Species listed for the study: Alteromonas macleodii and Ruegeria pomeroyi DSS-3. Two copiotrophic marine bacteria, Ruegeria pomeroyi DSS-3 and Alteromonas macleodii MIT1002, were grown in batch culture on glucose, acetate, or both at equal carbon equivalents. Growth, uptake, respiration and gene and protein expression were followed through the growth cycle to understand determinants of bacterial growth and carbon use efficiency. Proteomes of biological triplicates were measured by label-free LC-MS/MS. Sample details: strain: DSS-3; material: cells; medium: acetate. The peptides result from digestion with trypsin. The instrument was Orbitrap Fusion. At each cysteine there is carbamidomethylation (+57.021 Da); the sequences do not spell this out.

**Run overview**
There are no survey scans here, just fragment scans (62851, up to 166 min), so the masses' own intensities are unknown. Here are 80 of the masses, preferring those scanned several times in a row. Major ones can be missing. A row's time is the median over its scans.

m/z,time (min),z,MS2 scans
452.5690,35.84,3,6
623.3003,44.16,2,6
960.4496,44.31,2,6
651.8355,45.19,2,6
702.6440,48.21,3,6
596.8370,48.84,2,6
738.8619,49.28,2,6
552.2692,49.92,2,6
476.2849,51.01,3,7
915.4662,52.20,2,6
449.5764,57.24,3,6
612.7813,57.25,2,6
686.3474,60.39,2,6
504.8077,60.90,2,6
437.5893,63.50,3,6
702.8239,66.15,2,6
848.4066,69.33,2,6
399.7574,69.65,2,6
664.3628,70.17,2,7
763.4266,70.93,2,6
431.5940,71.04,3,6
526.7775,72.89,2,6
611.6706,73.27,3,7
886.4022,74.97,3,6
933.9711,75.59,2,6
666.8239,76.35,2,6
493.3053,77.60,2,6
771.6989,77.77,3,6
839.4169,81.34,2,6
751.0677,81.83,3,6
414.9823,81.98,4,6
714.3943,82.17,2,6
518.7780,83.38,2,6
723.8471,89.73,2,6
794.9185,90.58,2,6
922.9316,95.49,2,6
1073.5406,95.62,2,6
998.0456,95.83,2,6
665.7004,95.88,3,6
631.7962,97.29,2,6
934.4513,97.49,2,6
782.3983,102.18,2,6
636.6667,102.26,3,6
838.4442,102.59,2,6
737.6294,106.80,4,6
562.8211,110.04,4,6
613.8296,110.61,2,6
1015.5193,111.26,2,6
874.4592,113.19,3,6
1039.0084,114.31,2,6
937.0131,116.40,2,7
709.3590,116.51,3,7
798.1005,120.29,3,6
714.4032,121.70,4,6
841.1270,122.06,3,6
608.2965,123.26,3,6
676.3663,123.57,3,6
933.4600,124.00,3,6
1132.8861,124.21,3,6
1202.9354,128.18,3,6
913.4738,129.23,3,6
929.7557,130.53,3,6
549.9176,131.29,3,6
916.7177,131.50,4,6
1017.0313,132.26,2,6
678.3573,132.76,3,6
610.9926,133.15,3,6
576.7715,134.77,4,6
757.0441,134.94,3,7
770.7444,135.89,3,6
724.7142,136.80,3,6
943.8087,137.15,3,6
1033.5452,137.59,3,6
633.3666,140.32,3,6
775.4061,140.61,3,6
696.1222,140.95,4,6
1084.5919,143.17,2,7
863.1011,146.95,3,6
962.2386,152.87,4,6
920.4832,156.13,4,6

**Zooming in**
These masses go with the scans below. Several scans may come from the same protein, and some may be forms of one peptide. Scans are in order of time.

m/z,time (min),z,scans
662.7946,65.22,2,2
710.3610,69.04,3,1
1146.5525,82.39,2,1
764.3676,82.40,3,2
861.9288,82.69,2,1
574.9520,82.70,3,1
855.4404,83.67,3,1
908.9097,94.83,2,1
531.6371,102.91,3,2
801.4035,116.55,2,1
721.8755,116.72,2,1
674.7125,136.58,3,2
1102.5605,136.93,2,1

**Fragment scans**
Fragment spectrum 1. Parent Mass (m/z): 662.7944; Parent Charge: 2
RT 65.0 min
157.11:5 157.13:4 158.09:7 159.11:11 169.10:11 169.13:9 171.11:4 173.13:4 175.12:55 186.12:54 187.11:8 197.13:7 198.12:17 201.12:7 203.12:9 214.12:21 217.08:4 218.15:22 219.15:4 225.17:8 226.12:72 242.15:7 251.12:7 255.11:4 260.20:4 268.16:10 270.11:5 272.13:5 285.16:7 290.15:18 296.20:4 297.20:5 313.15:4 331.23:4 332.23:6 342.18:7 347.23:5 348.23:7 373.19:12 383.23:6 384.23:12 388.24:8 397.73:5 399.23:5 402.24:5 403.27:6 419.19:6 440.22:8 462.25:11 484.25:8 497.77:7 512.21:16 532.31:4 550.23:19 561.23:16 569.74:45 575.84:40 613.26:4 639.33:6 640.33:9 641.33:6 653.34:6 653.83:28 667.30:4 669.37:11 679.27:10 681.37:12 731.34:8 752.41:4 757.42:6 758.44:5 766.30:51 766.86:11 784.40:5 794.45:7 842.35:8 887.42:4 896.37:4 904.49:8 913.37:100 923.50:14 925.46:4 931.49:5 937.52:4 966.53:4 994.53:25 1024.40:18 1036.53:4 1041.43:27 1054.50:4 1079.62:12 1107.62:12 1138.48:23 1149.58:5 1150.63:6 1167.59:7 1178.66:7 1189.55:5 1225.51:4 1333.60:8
Peaks accounted for: [(913.37, "y7"), (175.12, "y1"), (766.30, "y6"), (569.74, "y9++"), (1041.43, "y8"), (1138.48, "y9"), (550.23, "y4"), (1024.40, "y8-NH3"), (290.15, "y2"), (561.23, "y9-NH3++"), (512.21, "y8-H2O++"), (373.19, "int. PQF"), (169.10, "b2-H2O"), (159.11, "a2"), (679.27, "y5"), (187.11, "b2"), (158.09, "y1-NH3"), (419.19, "y3"), (157.11, "y1-H2O"), (272.13, "y2-H2O"), (1225.51, "y10"), (613.26, "y10++"), (313.15, "int. SPQ")]
Match: VSPQFSEMEDR - firm, 99%
Protein: DNA 3'-5' helicase (SPO3873, Q5LLP9)
Probably mixed in: NVAGIAGAGSEEFDHEAGKK (3+, m/z 662.99): b2 214.12, b3 285.16, y3 332.23, b4 342.18, y5 532.31, y6 669.37, y7 784.40, y10 1189.55, y12 1333.60

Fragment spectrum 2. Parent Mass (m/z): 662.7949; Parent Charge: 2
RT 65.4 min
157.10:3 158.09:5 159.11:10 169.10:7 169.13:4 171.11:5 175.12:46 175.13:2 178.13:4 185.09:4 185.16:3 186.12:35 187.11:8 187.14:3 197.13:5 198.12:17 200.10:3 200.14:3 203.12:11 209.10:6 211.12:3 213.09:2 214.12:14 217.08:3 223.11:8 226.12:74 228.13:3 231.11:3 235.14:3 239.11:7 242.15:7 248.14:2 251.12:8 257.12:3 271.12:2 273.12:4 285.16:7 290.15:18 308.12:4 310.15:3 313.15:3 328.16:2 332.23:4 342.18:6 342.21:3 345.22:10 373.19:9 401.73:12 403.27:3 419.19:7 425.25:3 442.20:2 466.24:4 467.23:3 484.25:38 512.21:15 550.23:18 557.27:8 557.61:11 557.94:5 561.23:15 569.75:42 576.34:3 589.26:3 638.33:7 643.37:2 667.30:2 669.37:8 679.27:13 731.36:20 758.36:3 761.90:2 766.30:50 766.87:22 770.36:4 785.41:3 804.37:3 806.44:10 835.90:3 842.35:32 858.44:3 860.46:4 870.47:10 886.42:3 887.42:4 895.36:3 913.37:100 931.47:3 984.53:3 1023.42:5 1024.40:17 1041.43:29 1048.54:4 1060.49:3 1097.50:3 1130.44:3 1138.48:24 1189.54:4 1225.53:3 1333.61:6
The same precursor as scan 1 and at about the same time. Shared peaks include scan 1's y3, y4, y5, y6, y7, y8, y9 and y9++.
Peaks accounted for: [(913.37, "y7"), (226.12, "int. PQ"), (766.30, "y6"), (175.12, "y1"), (569.75, "y9++"), (1041.43, "y8"), (1138.48, "y9"), (550.23, "y4"), (290.15, "y2"), (198.12, "int. PQ-CO"), (1024.40, "y8-NH3"), (561.23, "y9-NH3++"), (512.21, "y8-H2O++"), (679.27, "y5"), (159.11, "a2"), (373.19, "int. PQF"), (187.11, "b2"), (419.19, "y3"), (169.10, "b2-H2O"), (1023.42, "y8-H2O"), (158.09, "y1-NH3"), (185.09, "int. SP"), (273.12, "y2-NH3"), (157.10, "int. SP-CO"), (313.15, "int. SPQ"), (895.36, "y7-H2O"), (589.26, "int. PQFSE"), (217.08, "int. SE")]
Match: VSPQFSEMEDR - firm, 99%
Protein: DNA 3'-5' helicase (SPO3873, Q5LLP9)
Probably mixed in: NVAGIAGAGSEEFDHEAGKK (3+, m/z 662.99): b2 214.12, b3 285.16, y3 332.23, b4 342.18, y4 403.27, y6 669.37, y10 1189.54

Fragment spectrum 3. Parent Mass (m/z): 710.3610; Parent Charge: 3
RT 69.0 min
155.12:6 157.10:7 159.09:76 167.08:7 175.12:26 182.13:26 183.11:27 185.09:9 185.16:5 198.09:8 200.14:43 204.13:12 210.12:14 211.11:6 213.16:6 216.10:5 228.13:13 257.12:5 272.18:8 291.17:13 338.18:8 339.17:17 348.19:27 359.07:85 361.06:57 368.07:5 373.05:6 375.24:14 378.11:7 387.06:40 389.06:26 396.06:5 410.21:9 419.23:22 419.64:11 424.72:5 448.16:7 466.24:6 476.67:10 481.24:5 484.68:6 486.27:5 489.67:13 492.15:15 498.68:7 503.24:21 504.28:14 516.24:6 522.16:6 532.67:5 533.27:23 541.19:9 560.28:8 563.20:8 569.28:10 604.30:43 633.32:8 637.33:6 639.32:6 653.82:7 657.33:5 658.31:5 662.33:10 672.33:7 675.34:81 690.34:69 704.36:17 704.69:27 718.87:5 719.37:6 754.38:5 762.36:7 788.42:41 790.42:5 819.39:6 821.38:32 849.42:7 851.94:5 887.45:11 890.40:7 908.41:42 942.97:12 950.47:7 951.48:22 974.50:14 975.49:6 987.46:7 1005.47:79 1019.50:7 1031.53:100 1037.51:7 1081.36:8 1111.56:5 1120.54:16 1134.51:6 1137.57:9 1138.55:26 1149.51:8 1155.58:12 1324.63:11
Peaks accounted for: [(675.34, "y8"), (159.09, "immonium W"), (604.30, "y7"), (200.14, "a2"), (788.42, "y9"), (348.19, "y4"), (704.69, "precursor-NH3+++"), (1138.55, "b11-NH3"), (533.27, "y6"), (951.48, "y19++"), (419.23, "y5"), (339.17, "b3-NH3"), (704.36, "precursor-H2O+++"), (974.50, "y10"), (210.12, "b2-H2O"), (291.17, "y3"), (228.13, "b2"), (204.13, "y2"), (942.97, "y19-NH3++"), (1155.58, "b11"), (887.45, "y18++"), (1324.63, "b12-NH3"), (569.28, "b11-H2O++"), (662.33, "b12-H2O++"), (410.21, "b4-NH3"), (1137.57, "b11-H2O"), (198.09, "int. AGS-H2O"), (950.47, "b9-NH3"), (849.42, "b8-NH3"), (1037.51, "b10-NH3"), (211.11, "b2-NH3"), (516.24, "y6-NH3"), (719.37, "b13-H2O++ iso1"), (216.10, "int. AGS"), (718.87, "b13-H2O++"), (257.12, "int. AAN"), (424.72, "b8-H2O++"), (657.33, "y8-H2O"), (658.31, "y8-NH3"), (754.38, "b14-H2O++"), (481.24, "b5-NH3")]
Match: QVQAARPDTSTWLAANAGSGK - firm, 99%
Protein: DNA 3'-5' helicase (SPO3873, Q5LLP9)

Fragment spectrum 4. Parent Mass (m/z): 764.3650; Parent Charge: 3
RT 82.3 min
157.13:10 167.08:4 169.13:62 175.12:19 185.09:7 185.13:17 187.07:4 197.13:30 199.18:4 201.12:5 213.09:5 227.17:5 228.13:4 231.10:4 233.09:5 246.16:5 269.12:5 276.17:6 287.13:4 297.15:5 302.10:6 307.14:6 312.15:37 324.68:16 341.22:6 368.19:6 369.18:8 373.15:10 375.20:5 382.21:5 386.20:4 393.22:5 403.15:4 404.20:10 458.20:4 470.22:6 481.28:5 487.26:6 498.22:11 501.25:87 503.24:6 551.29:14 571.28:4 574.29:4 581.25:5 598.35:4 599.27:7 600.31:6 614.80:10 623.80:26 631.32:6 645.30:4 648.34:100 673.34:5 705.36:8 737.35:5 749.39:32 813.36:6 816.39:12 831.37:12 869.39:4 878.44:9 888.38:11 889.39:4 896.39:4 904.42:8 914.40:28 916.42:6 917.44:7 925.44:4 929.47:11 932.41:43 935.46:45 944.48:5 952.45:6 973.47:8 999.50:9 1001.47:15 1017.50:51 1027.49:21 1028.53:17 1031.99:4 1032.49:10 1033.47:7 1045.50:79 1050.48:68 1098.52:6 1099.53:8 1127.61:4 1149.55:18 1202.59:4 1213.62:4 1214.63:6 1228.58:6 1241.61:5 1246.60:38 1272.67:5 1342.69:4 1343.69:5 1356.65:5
Peaks accounted for: [(648.34, "y6"), (1045.50, "b9"), (1050.48, "y10"), (169.13, "int. PV-CO"), (1017.50, "a9"), (935.46, "y9"), (932.41, "b8"), (1246.60, "y12"), (312.15, "int. PVD"), (749.39, "y7"), (197.13, "int. PV"), (914.40, "b8-H2O"), (623.80, "y12++"), (1027.49, "b9-H2O"), (175.12, "y1"), (1149.55, "y11"), (324.68, "y6++"), (551.29, "y5"), (831.37, "b7"), (498.22, "int. PVDGE"), (614.80, "y12-H2O++"), (878.44, "y8"), (369.18, "int. PVDG"), (904.42, "a8"), (917.44, "y9-H2O"), (599.27, "int. PVDGET"), (813.36, "b7-H2O"), (302.10, "int. DGE"), (631.32, "y6-NH3"), (1214.63, "a11 iso1"), (393.22, "y3"), (233.09, "a2"), (1356.65, "b12"), (1241.61, "b11"), (375.20, "y7++"), (246.16, "y2"), (213.09, "int. ET-H2O"), (231.10, "int. ET"), (645.30, "b5"), (187.07, "int. GE"), (403.15, "int. DGET"), (1213.62, "a11")]
Match: EMIDRGETIPVDGETPGTFAR - good, 90%
Protein: DNA 3'-5' helicase (SPO3873, Q5LLP9)
Probably mixed in: IAAGSVVLSEVPPCK (2+, m/z 763.91): b2 185.13, y2 307.14, y3 404.20, y4 501.25, b7 598.35, y5 600.31, y7 816.39, y8 929.47, y10 1127.61, y13 1342.69

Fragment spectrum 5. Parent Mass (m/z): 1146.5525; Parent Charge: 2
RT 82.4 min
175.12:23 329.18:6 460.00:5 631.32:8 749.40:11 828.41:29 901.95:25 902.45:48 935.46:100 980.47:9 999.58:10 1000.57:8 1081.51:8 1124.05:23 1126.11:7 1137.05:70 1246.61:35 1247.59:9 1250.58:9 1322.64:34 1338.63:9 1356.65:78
Peaks accounted for: [(935.46, "y9"), (1356.65, "b12"), (1137.05, "precursor-H2O++"), (902.45, "y17++ iso1"), (1246.61, "y12"), (901.95, "y17++"), (175.12, "y1"), (749.40, "y7"), (1338.63, "b12-H2O"), (631.32, "y6-NH3")]
Match: EMIDRGETIPVDGETPGTFAR as its M+1 isotope - good, 90%
Protein: DNA 3'-5' helicase (SPO3873, Q5LLP9)

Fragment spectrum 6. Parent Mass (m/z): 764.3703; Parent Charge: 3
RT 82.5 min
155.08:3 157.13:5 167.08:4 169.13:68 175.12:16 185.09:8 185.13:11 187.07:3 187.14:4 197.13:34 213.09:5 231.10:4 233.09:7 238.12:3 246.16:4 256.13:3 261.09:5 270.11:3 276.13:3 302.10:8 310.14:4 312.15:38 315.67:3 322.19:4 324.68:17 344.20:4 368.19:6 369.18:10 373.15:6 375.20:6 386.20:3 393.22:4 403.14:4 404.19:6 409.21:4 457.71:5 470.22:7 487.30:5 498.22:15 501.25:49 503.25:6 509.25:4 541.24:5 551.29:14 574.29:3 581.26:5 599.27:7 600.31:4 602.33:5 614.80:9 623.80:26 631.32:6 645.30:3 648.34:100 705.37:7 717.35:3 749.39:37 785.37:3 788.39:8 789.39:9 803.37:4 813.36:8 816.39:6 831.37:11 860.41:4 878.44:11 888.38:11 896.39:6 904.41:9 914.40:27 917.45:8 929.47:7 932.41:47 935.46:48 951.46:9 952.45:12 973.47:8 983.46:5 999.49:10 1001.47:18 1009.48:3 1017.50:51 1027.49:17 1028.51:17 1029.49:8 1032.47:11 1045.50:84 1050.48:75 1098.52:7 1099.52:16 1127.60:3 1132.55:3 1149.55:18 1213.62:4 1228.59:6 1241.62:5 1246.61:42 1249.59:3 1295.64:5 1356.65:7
Same precursor as scan 4 and at about the same time. The peaks in common include scan 4's y7, y7++, y8, y9, y10, y11, y12 and y12++.
Peaks accounted for: [(648.34, "y6"), (1045.50, "b9"), (1050.48, "y10"), (169.13, "int. PV-CO"), (1017.50, "a9"), (935.46, "y9"), (932.41, "b8"), (1246.61, "y12"), (312.15, "int. PVD"), (749.39, "y7"), (197.13, "int. PV"), (914.40, "b8-H2O"), (623.80, "y12++"), (1149.55, "y11"), (1027.49, "b9-H2O"), (324.68, "y6++"), (175.12, "y1"), (498.22, "int. PVDGE"), (551.29, "y5"), (878.44, "y8"), (1032.47, "y10-H2O"), (831.37, "b7"), (369.18, "int. PVDG"), (614.80, "y12-H2O++"), (904.41, "a8"), (917.45, "y9-H2O"), (302.10, "int. DGE"), (813.36, "b7-H2O"), (1356.65, "b12"), (599.27, "int. PVDGET"), (233.09, "a2"), (631.32, "y6-NH3"), (375.20, "y7++"), (1228.59, "y12-H2O"), (213.09, "int. ET-H2O"), (261.09, "b2"), (1241.62, "b11"), (457.71, "b8-H2O++"), (246.16, "y2"), (1213.62, "a11"), (403.14, "int. DGET"), (231.10, "int. ET"), (393.22, "y3"), (803.37, "a7"), (187.07, "int. GE"), (315.67, "y6-H2O++"), (256.13, "int. TPG"), (155.08, "int. PG"), (238.12, "int. TPG-H2O"), (645.30, "b5")]
Match: EMIDRGETIPVDGETPGTFAR - firm, 99%
Protein: DNA 3'-5' helicase (SPO3873, Q5LLP9)
Probably mixed in: IAAGSVVLSEVPPCK (2+, m/z 763.91): b2 185.13, y3 404.19, y4 501.25, y7 816.39, y8 929.47

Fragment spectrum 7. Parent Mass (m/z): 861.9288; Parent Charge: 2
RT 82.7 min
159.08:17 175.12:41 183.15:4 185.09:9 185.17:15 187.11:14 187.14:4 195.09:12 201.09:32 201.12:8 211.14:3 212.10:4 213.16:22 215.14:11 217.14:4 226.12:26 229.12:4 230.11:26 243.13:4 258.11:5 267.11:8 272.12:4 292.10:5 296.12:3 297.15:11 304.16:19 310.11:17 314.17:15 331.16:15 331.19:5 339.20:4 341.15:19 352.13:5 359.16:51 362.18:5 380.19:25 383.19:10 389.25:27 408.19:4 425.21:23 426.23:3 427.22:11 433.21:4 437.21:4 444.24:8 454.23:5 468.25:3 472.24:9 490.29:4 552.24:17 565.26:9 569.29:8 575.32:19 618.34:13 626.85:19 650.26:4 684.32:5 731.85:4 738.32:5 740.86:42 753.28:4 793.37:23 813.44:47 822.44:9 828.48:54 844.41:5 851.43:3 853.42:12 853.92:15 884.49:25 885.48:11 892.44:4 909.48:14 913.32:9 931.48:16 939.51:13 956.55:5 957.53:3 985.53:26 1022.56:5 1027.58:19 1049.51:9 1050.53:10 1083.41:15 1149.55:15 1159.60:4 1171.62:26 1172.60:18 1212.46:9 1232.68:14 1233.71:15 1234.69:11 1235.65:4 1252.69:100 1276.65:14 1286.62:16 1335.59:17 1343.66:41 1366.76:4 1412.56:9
Peaks accounted for: [(813.44, "y7"), (740.86, "y13++"), (1343.66, "y12"), (175.12, "y1"), (985.53, "y9"), (1171.62, "y10"), (884.49, "y8"), (380.19, "b3"), (304.16, "y2"), (552.24, "b5"), (310.11, "int. HGD"), (1286.62, "y11"), (853.92, "precursor-NH3++ iso1"), (853.42, "precursor-NH3++"), (215.14, "a2"), (738.32, "b6"), (362.18, "b3-H2O"), (433.21, "y3"), (437.21, "b4"), (731.85, "y13-H2O++"), (243.13, "b2")]
Match: LEHGDWTAPALVEER - firm, 99%
Protein: DNA 3'-5' helicase (SPO3873, Q5LLP9)
Probably mixed in: SAAELPQAQPLQETLK (2+, m/z 862.46): b2 159.08, b3 230.11, b4 359.16, b5 472.24, y4 490.29, b6 569.29, y5 618.34, y7 828.48, y8 956.55, y9 1027.58, y11 1252.69

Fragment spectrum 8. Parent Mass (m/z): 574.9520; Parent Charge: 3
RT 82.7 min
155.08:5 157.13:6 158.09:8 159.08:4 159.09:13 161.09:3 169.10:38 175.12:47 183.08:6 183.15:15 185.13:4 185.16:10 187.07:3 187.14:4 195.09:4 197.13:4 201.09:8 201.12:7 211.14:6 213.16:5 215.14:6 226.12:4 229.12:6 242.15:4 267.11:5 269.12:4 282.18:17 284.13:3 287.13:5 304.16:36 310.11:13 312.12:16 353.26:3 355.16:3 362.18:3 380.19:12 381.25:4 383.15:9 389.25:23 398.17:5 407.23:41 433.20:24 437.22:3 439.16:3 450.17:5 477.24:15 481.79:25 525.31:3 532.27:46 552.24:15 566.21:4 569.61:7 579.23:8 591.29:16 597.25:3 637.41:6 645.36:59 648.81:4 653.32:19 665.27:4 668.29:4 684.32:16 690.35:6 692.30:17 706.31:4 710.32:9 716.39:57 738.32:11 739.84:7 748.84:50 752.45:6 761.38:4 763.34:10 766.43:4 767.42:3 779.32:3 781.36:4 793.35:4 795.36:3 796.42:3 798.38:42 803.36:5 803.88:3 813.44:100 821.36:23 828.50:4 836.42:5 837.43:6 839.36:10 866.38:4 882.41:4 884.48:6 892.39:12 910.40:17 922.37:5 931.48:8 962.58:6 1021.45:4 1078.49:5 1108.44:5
Same neutral mass as scan 7, at another charge and at about the same time. Shared peaks include scan 7's b4, b5, b6, y1, y2, y3, y7 and y8.
Peaks accounted for: [(813.44, "y7"), (645.36, "y5"), (716.39, "y6"), (175.12, "y1"), (532.27, "y4"), (407.23, "y7++"), (169.10, "int. AP"), (304.16, "y2"), (433.20, "y3"), (821.36, "b7-H2O"), (282.18, "int. PAL"), (910.40, "b8"), (552.24, "b5"), (310.11, "int. HGD"), (159.09, "immonium W"), (892.39, "b8-H2O"), (380.19, "b3"), (738.32, "b6"), (839.36, "b7"), (185.16, "int. LV-CO"), (710.32, "a6"), (158.09, "y1-NH3"), (201.12, "int. VE-CO"), (884.48, "y8"), (157.13, "int. AL-CO"), (229.12, "int. VE"), (215.14, "a2"), (287.13, "y2-NH3"), (213.16, "int. LV"), (267.11, "int. EH"), (1078.49, "b10"), (195.09, "int. HG"), (381.25, "int. PALV"), (882.41, "a8"), (185.13, "int. AL"), (437.22, "b4"), (362.18, "b3-H2O"), (796.42, "y7-NH3")]
Match: LEHGDWTAPALVEER - firm, 99%
Protein: DNA 3'-5' helicase (SPO3873, Q5LLP9)

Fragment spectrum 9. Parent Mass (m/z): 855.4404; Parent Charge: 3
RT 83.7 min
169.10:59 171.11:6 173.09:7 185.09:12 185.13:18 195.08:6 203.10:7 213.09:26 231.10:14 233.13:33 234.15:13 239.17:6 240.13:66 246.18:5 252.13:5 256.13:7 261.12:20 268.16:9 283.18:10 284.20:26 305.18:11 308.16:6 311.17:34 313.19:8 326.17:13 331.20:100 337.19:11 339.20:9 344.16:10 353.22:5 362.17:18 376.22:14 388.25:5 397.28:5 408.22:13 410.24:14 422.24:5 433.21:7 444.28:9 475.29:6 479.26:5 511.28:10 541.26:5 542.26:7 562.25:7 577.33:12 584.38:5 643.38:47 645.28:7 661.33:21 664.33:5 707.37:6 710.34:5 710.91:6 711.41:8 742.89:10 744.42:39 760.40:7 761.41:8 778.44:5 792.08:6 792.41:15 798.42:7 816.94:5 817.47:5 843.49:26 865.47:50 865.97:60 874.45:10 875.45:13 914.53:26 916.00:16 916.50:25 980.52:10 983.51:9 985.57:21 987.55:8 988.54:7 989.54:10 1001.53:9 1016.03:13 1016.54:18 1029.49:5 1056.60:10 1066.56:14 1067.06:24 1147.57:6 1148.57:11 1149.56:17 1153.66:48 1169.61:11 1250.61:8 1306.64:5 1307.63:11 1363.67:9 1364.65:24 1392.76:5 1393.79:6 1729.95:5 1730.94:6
Peaks accounted for: [(865.97, "y17++ iso1"), (865.47, "y17++"), (916.50, "y18++ iso1"), (1067.06, "y21++ iso1"), (1016.54, "y20++ iso1"), (916.00, "y18++"), (1066.56, "y21++"), (1016.03, "y20++"), (980.52, "y19++"), (711.41, "y14++ iso1"), (433.21, "b4"), (173.09, "b2"), (710.91, "y14++"), (816.94, "y16++"), (1029.49, "b10"), (252.13, "b3-H2O"), (246.18, "y2"), (1729.95, "y17"), (584.38, "y6"), (388.25, "y4")]
Match: ATPYTAETPPDWASRPAPAPVAAVK - good, 90%
Protein: DNA 3'-5' helicase (SPO3873, Q5LLP9)

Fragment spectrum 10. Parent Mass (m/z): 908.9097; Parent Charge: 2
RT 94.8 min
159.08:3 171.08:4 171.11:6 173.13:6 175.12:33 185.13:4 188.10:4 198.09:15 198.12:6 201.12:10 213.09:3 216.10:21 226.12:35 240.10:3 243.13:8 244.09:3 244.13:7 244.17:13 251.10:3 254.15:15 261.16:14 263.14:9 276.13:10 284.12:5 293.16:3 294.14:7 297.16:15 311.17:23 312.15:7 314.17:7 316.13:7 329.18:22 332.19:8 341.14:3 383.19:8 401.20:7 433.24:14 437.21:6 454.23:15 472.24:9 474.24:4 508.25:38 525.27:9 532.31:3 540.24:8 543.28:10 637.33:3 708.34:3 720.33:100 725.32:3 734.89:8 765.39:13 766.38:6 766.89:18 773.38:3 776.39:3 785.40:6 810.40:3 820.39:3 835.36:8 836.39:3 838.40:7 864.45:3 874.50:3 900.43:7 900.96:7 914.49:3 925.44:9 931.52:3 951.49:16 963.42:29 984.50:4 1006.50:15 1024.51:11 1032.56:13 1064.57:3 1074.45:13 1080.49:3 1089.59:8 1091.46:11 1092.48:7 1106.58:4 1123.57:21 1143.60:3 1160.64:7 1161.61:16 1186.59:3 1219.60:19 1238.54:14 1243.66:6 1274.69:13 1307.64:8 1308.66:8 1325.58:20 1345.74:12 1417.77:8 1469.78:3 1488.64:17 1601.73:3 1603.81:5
Peaks accounted for: [(720.33, "y6"), (508.25, "y4"), (175.12, "y1"), (963.42, "y9"), (311.17, "b3-H2O"), (329.18, "b3"), (216.10, "b2"), (1325.58, "y12"), (1488.64, "y13"), (198.09, "b2-H2O"), (1238.54, "y11"), (1074.45, "y10-NH3"), (835.36, "y7"), (312.15, "b3-NH3"), (437.21, "y3"), (284.12, "int. ADP"), (188.10, "a2"), (836.39, "b7-H2O"), (244.09, "int. GAD"), (1601.73, "y14"), (341.14, "int. GADP")]
Match: QSIYSFQGADPDAFDR - firm, 99%
Protein: DNA 3'-5' helicase (SPO3873, Q5LLP9)
Probably mixed in: ASIEAALETGKDVVTANK (2+, m/z 908.98): b2 159.08, y2 261.16, y3 332.19, b4 401.20, y4 433.24, b5 472.24, y5 532.31, b6 543.28, y8 874.50, y9 931.52, y10 1032.56, y11 1161.61, y12 1274.69, y13 1345.74

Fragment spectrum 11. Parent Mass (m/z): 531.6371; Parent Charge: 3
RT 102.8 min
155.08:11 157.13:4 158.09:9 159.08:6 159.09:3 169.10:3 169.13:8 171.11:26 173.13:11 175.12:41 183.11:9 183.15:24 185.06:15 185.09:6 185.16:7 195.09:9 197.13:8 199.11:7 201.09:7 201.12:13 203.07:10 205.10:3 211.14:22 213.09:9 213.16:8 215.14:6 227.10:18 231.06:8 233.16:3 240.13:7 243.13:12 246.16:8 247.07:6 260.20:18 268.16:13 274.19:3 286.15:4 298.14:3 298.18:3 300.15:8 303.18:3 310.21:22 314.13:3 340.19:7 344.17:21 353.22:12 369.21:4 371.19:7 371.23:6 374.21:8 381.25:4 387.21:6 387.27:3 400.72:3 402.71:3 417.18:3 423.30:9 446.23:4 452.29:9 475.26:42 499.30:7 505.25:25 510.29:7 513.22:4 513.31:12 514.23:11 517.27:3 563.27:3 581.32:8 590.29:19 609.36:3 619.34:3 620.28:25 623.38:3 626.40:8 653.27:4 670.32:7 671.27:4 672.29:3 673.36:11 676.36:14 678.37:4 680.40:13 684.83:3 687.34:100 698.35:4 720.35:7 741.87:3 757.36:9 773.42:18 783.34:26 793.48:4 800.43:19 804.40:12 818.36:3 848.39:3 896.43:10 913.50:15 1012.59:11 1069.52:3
Peaks accounted for: [(687.34, "y6"), (475.26, "y4"), (175.12, "y1"), (171.11, "b2"), (310.21, "int. PIV"), (344.17, "y6++"), (800.43, "y7"), (590.29, "y5"), (913.50, "y8"), (680.40, "b7"), (423.30, "int. PIVI"), (158.09, "y1-NH3"), (581.32, "b6"), (374.21, "y3"), (300.15, "b3"), (371.19, "b4"), (670.32, "y6-NH3"), (286.15, "y2-NH3"), (381.25, "int. APIV"), (793.48, "b8"), (298.14, "int. EAP"), (400.72, "y7++"), (314.13, "int. PDT"), (303.18, "y2")]
Match: GLEAPIVILPDTAQR - firm, 99%
Protein: DNA 3'-5' helicase (SPO3873, Q5LLP9)
Probably mixed in: LGVTVPEIYDMQAR (3+, m/z 531.28): y2 246.16, b4 371.23, y4 505.25, y5 620.28, y6 783.34, y7 896.43

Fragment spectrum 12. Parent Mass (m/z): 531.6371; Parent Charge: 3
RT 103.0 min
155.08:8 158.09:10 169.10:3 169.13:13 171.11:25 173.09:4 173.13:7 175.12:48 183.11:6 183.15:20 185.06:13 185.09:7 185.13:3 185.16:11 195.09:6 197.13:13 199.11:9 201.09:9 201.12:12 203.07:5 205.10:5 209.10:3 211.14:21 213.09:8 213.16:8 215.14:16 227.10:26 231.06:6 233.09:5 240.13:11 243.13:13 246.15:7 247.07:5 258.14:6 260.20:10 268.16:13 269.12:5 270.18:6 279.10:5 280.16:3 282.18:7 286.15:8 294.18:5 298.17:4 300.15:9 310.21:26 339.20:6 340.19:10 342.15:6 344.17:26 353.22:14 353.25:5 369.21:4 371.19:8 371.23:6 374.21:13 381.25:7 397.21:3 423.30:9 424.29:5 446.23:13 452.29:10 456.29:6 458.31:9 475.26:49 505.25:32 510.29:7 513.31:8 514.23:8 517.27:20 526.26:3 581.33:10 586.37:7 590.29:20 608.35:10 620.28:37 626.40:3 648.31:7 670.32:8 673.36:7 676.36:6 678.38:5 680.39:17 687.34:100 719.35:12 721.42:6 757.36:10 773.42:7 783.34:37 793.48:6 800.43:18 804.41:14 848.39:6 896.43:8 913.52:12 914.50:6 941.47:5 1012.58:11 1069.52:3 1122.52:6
The same precursor as scan 11 and at about the same time. The peaks in common include that scan's y1, y3, y4, y5, y6, y6++, y7 and y8.
Peaks accounted for: [(687.34, "y6"), (475.26, "y4"), (175.12, "y1"), (344.17, "y6++"), (310.21, "int. PIV"), (171.11, "b2"), (590.29, "y5"), (800.43, "y7"), (680.39, "b7"), (374.21, "y3"), (913.52, "y8"), (1012.58, "y9"), (581.33, "b6"), (158.09, "y1-NH3"), (423.30, "int. PIVI"), (300.15, "b3"), (371.19, "b4"), (670.32, "y6-NH3"), (286.15, "y2-NH3"), (381.25, "int. APIV"), (282.18, "int. API"), (793.48, "b8")]
Match: GLEAPIVILPDTAQR - firm, 99%
Protein: DNA 3'-5' helicase (SPO3873, Q5LLP9)
Probably mixed in: LGVTVPEIYDMQAR (3+, m/z 531.28): y2 246.15, b3 270.18, b4 371.23, y4 505.25, y5 620.28, y6 783.34, y7 896.43, y9 1122.52

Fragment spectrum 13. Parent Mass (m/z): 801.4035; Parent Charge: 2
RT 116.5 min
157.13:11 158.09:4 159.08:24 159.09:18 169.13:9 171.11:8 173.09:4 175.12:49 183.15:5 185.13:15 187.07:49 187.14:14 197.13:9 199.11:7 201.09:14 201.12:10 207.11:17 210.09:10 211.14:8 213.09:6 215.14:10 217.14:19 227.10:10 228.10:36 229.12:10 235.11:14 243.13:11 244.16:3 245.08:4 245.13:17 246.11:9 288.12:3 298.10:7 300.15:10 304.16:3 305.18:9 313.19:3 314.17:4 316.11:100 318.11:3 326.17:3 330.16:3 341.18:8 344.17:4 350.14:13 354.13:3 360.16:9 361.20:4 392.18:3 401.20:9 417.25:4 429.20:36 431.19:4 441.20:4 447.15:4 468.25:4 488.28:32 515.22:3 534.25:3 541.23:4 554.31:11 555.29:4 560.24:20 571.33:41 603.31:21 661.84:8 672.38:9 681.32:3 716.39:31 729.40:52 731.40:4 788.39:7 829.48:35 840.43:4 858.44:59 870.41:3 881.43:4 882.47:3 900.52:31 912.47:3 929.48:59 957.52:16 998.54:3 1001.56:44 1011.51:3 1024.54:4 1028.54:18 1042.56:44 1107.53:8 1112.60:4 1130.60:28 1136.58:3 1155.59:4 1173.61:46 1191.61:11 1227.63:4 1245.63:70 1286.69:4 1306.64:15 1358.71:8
Peaks accounted for: [(316.11, "b3"), (929.48, "y8"), (858.44, "y7"), (729.40, "y6"), (187.07, "b2"), (175.12, "y1"), (1173.61, "y10"), (1042.56, "y9"), (571.33, "y4"), (429.20, "b4"), (159.08, "a2"), (560.24, "b5"), (217.14, "int. IM-CO"), (159.09, "immonium W"), (245.13, "int. IM"), (185.13, "int. LA"), (201.09, "int. AE"), (554.31, "y4-NH3"), (243.13, "int. EI"), (157.13, "int. LA-CO"), (215.14, "int. EI-CO"), (401.20, "a4"), (672.38, "y5"), (211.14, "int. PL"), (171.11, "int. TP-CO"), (298.10, "b3-H2O"), (199.11, "int. TP"), (183.15, "int. PL-CO"), (344.17, "y2-NH3"), (840.43, "y7-H2O"), (314.17, "int. AEI"), (1286.69, "y11"), (361.20, "y2"), (173.09, "int. AE-CO"), (158.09, "y1-NH3"), (1155.59, "y10-H2O"), (288.12, "a3")]
Match: DAEIMLAEGTPLWR - firm, 99%
Protein: DNA 3'-5' helicase (SPO3873, Q5LLP9)

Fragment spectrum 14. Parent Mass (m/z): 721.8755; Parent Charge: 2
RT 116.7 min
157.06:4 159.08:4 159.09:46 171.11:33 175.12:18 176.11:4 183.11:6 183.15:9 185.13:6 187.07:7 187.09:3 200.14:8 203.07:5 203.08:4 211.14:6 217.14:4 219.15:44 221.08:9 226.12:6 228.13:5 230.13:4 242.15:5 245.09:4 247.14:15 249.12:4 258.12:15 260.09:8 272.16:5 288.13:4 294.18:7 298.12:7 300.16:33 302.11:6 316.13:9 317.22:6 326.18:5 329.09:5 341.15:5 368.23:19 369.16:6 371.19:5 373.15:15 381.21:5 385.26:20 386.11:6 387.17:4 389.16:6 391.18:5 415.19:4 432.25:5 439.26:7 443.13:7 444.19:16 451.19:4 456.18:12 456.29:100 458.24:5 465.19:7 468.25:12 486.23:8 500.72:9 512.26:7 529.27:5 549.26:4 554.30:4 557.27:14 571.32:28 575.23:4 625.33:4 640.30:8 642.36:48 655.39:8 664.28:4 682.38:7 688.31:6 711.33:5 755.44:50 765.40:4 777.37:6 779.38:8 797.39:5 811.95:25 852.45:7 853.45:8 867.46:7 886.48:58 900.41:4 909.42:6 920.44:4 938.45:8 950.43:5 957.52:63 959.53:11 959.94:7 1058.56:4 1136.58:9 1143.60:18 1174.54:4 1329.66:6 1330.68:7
Peaks accounted for: [(456.29, "y4"), (957.52, "y9"), (886.48, "y8"), (755.44, "y7"), (642.36, "y6"), (159.09, "immonium W"), (300.16, "b3"), (171.11, "b2"), (571.32, "y5"), (385.26, "y3"), (368.23, "y3-NH3"), (175.12, "y1"), (1143.60, "y10"), (444.19, "int. GEWA"), (258.12, "int. WA"), (557.27, "b5"), (316.13, "int. EW"), (183.15, "int. PL-CO"), (486.23, "b4"), (187.07, "int. GE"), (1330.68, "y12 iso1"), (298.12, "int. EW-H2O"), (439.26, "y4-NH3"), (211.14, "int. PL"), (1329.66, "y12"), (369.16, "int. EWA-H2O"), (688.31, "b6"), (185.13, "int. LA"), (371.19, "int. LADA"), (272.16, "a3"), (458.24, "a4"), (529.27, "a5"), (230.13, "int. WA-CO"), (288.13, "int. EW-CO"), (387.17, "int. EWA"), (554.30, "y5-NH3"), (625.33, "y6-NH3"), (159.08, "int. GE-CO"), (203.08, "int. AM")]
Match: LGEWAMLADAPLR - firm, 99%
Protein: DNA 3'-5' helicase (SPO3873, Q5LLP9)

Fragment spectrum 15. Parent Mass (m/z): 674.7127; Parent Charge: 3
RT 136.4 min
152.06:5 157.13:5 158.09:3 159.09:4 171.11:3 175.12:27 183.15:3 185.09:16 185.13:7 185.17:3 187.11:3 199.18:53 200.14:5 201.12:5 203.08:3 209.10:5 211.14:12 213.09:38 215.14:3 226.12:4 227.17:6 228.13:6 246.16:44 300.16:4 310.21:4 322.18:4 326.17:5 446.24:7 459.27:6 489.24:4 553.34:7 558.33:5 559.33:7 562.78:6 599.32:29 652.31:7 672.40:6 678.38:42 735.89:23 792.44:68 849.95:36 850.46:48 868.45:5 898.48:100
Peaks accounted for: [(898.48, "y16++"), (792.44, "y14++"), (199.18, "a2"), (850.46, "y15++ iso1"), (246.16, "y2"), (678.38, "y12++"), (213.09, "int. PD"), (849.95, "y15++"), (599.32, "y16+++"), (175.12, "y1"), (735.89, "y13++"), (185.09, "int. PD-CO"), (211.14, "int. LP"), (185.13, "int. AL"), (446.24, "y4"), (672.40, "y6"), (227.17, "b2"), (157.13, "int. AL-CO"), (326.17, "int. LPD"), (300.16, "int. LDA"), (183.15, "int. LP-CO"), (158.09, "y1-NH3")]
Match: LLPDLDALLRDDLLAEAR - firm, 99%
Protein: DNA 3'-5' helicase (SPO3873, Q5LLP9)

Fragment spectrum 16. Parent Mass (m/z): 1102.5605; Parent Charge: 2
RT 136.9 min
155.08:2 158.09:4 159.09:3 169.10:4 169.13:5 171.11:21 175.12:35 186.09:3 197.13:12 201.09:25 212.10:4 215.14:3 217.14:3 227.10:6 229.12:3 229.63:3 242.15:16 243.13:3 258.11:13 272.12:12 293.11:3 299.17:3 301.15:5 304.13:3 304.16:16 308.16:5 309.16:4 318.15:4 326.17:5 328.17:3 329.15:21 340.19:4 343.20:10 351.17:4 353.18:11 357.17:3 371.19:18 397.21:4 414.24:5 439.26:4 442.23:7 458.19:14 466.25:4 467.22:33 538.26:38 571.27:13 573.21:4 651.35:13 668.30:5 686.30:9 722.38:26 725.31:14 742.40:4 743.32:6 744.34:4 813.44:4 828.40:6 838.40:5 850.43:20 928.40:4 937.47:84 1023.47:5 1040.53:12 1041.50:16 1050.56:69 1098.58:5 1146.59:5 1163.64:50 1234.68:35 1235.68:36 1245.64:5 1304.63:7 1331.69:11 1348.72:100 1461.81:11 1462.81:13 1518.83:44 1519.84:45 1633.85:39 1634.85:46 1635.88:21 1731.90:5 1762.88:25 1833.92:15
Peaks accounted for: [(1348.72, "y12"), (937.47, "y8"), (1050.56, "y9"), (1163.64, "y10"), (1634.85, "y15 iso1"), (1519.84, "y14 iso1"), (1518.83, "y14"), (1633.85, "y15"), (538.26, "y4"), (1235.68, "y11 iso1"), (175.12, "y1"), (1234.68, "y11"), (467.22, "y3"), (722.38, "y6"), (1762.88, "y16"), (201.09, "int. AE"), (329.15, "int. GAEA"), (171.11, "b2"), (850.43, "y7"), (371.19, "b4"), (242.15, "b3"), (304.16, "y2"), (1041.50, "b11"), (1833.92, "y17"), (725.31, "b8-H2O"), (571.27, "b6"), (258.11, "int. GAE"), (651.35, "y5"), (1462.81, "y13 iso1"), (272.12, "int. AEA"), (1331.69, "y12-NH3"), (1461.81, "y13"), (353.18, "b4-H2O"), (343.20, "a4"), (686.30, "b7"), (442.23, "b5"), (743.32, "b8"), (838.40, "b9-H2O"), (668.30, "b7-H2O"), (1023.47, "b11-H2O"), (158.09, "y1-NH3"), (186.09, "int. NA"), (293.11, "int. YE"), (299.17, "int. INA")]
Match: LGAEAEDGINALLSQALAYER - firm, 99%
Protein: DNA 3'-5' helicase (SPO3873, Q5LLP9)

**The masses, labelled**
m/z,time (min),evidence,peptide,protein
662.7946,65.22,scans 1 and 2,VSPQFSEMEDR,DNA 3'-5' helicase (Q5LLP9)
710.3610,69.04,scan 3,QVQAARPDTSTWLAANAGSGK,DNA 3'-5' helicase (Q5LLP9)
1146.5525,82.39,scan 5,EMIDRGETIPVDGETPGTFAR as its M+1 isotope,DNA 3'-5' helicase (Q5LLP9)
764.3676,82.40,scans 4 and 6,EMIDRGETIPVDGETPGTFAR,DNA 3'-5' helicase (Q5LLP9)
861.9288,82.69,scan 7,LEHGDWTAPALVEER,DNA 3'-5' helicase (Q5LLP9)
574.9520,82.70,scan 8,LEHGDWTAPALVEER,DNA 3'-5' helicase (Q5LLP9)
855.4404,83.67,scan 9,ATPYTAETPPDWASRPAPAPVAAVK,DNA 3'-5' helicase (Q5LLP9)
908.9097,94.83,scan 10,QSIYSFQGADPDAFDR,DNA 3'-5' helicase (Q5LLP9)
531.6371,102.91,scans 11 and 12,GLEAPIVILPDTAQR,DNA 3'-5' helicase (Q5LLP9)
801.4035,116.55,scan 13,DAEIMLAEGTPLWR,DNA 3'-5' helicase (Q5LLP9)
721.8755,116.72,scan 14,LGEWAMLADAPLR,DNA 3'-5' helicase (Q5LLP9)
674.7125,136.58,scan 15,LLPDLDALLRDDLLAEAR,DNA 3'-5' helicase (Q5LLP9)
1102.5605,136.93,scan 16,LGAEAEDGINALLSQALAYER,DNA 3'-5' helicase (Q5LLP9)

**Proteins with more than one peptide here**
- Scans 1, 2, 3, 4, 5, 6, 7, 8, 9, 10, 11, 12, 13, 14, 15 and 16: 11 peptides of DNA 3'-5' helicase (SPO3873, Q5LLP9). These scans cover residues 11-31, 73-85, 141-151, 434-449, 556-576, 721-741, 782-796, 801-814, 892-931 and 984-1001 of its 1118 residues.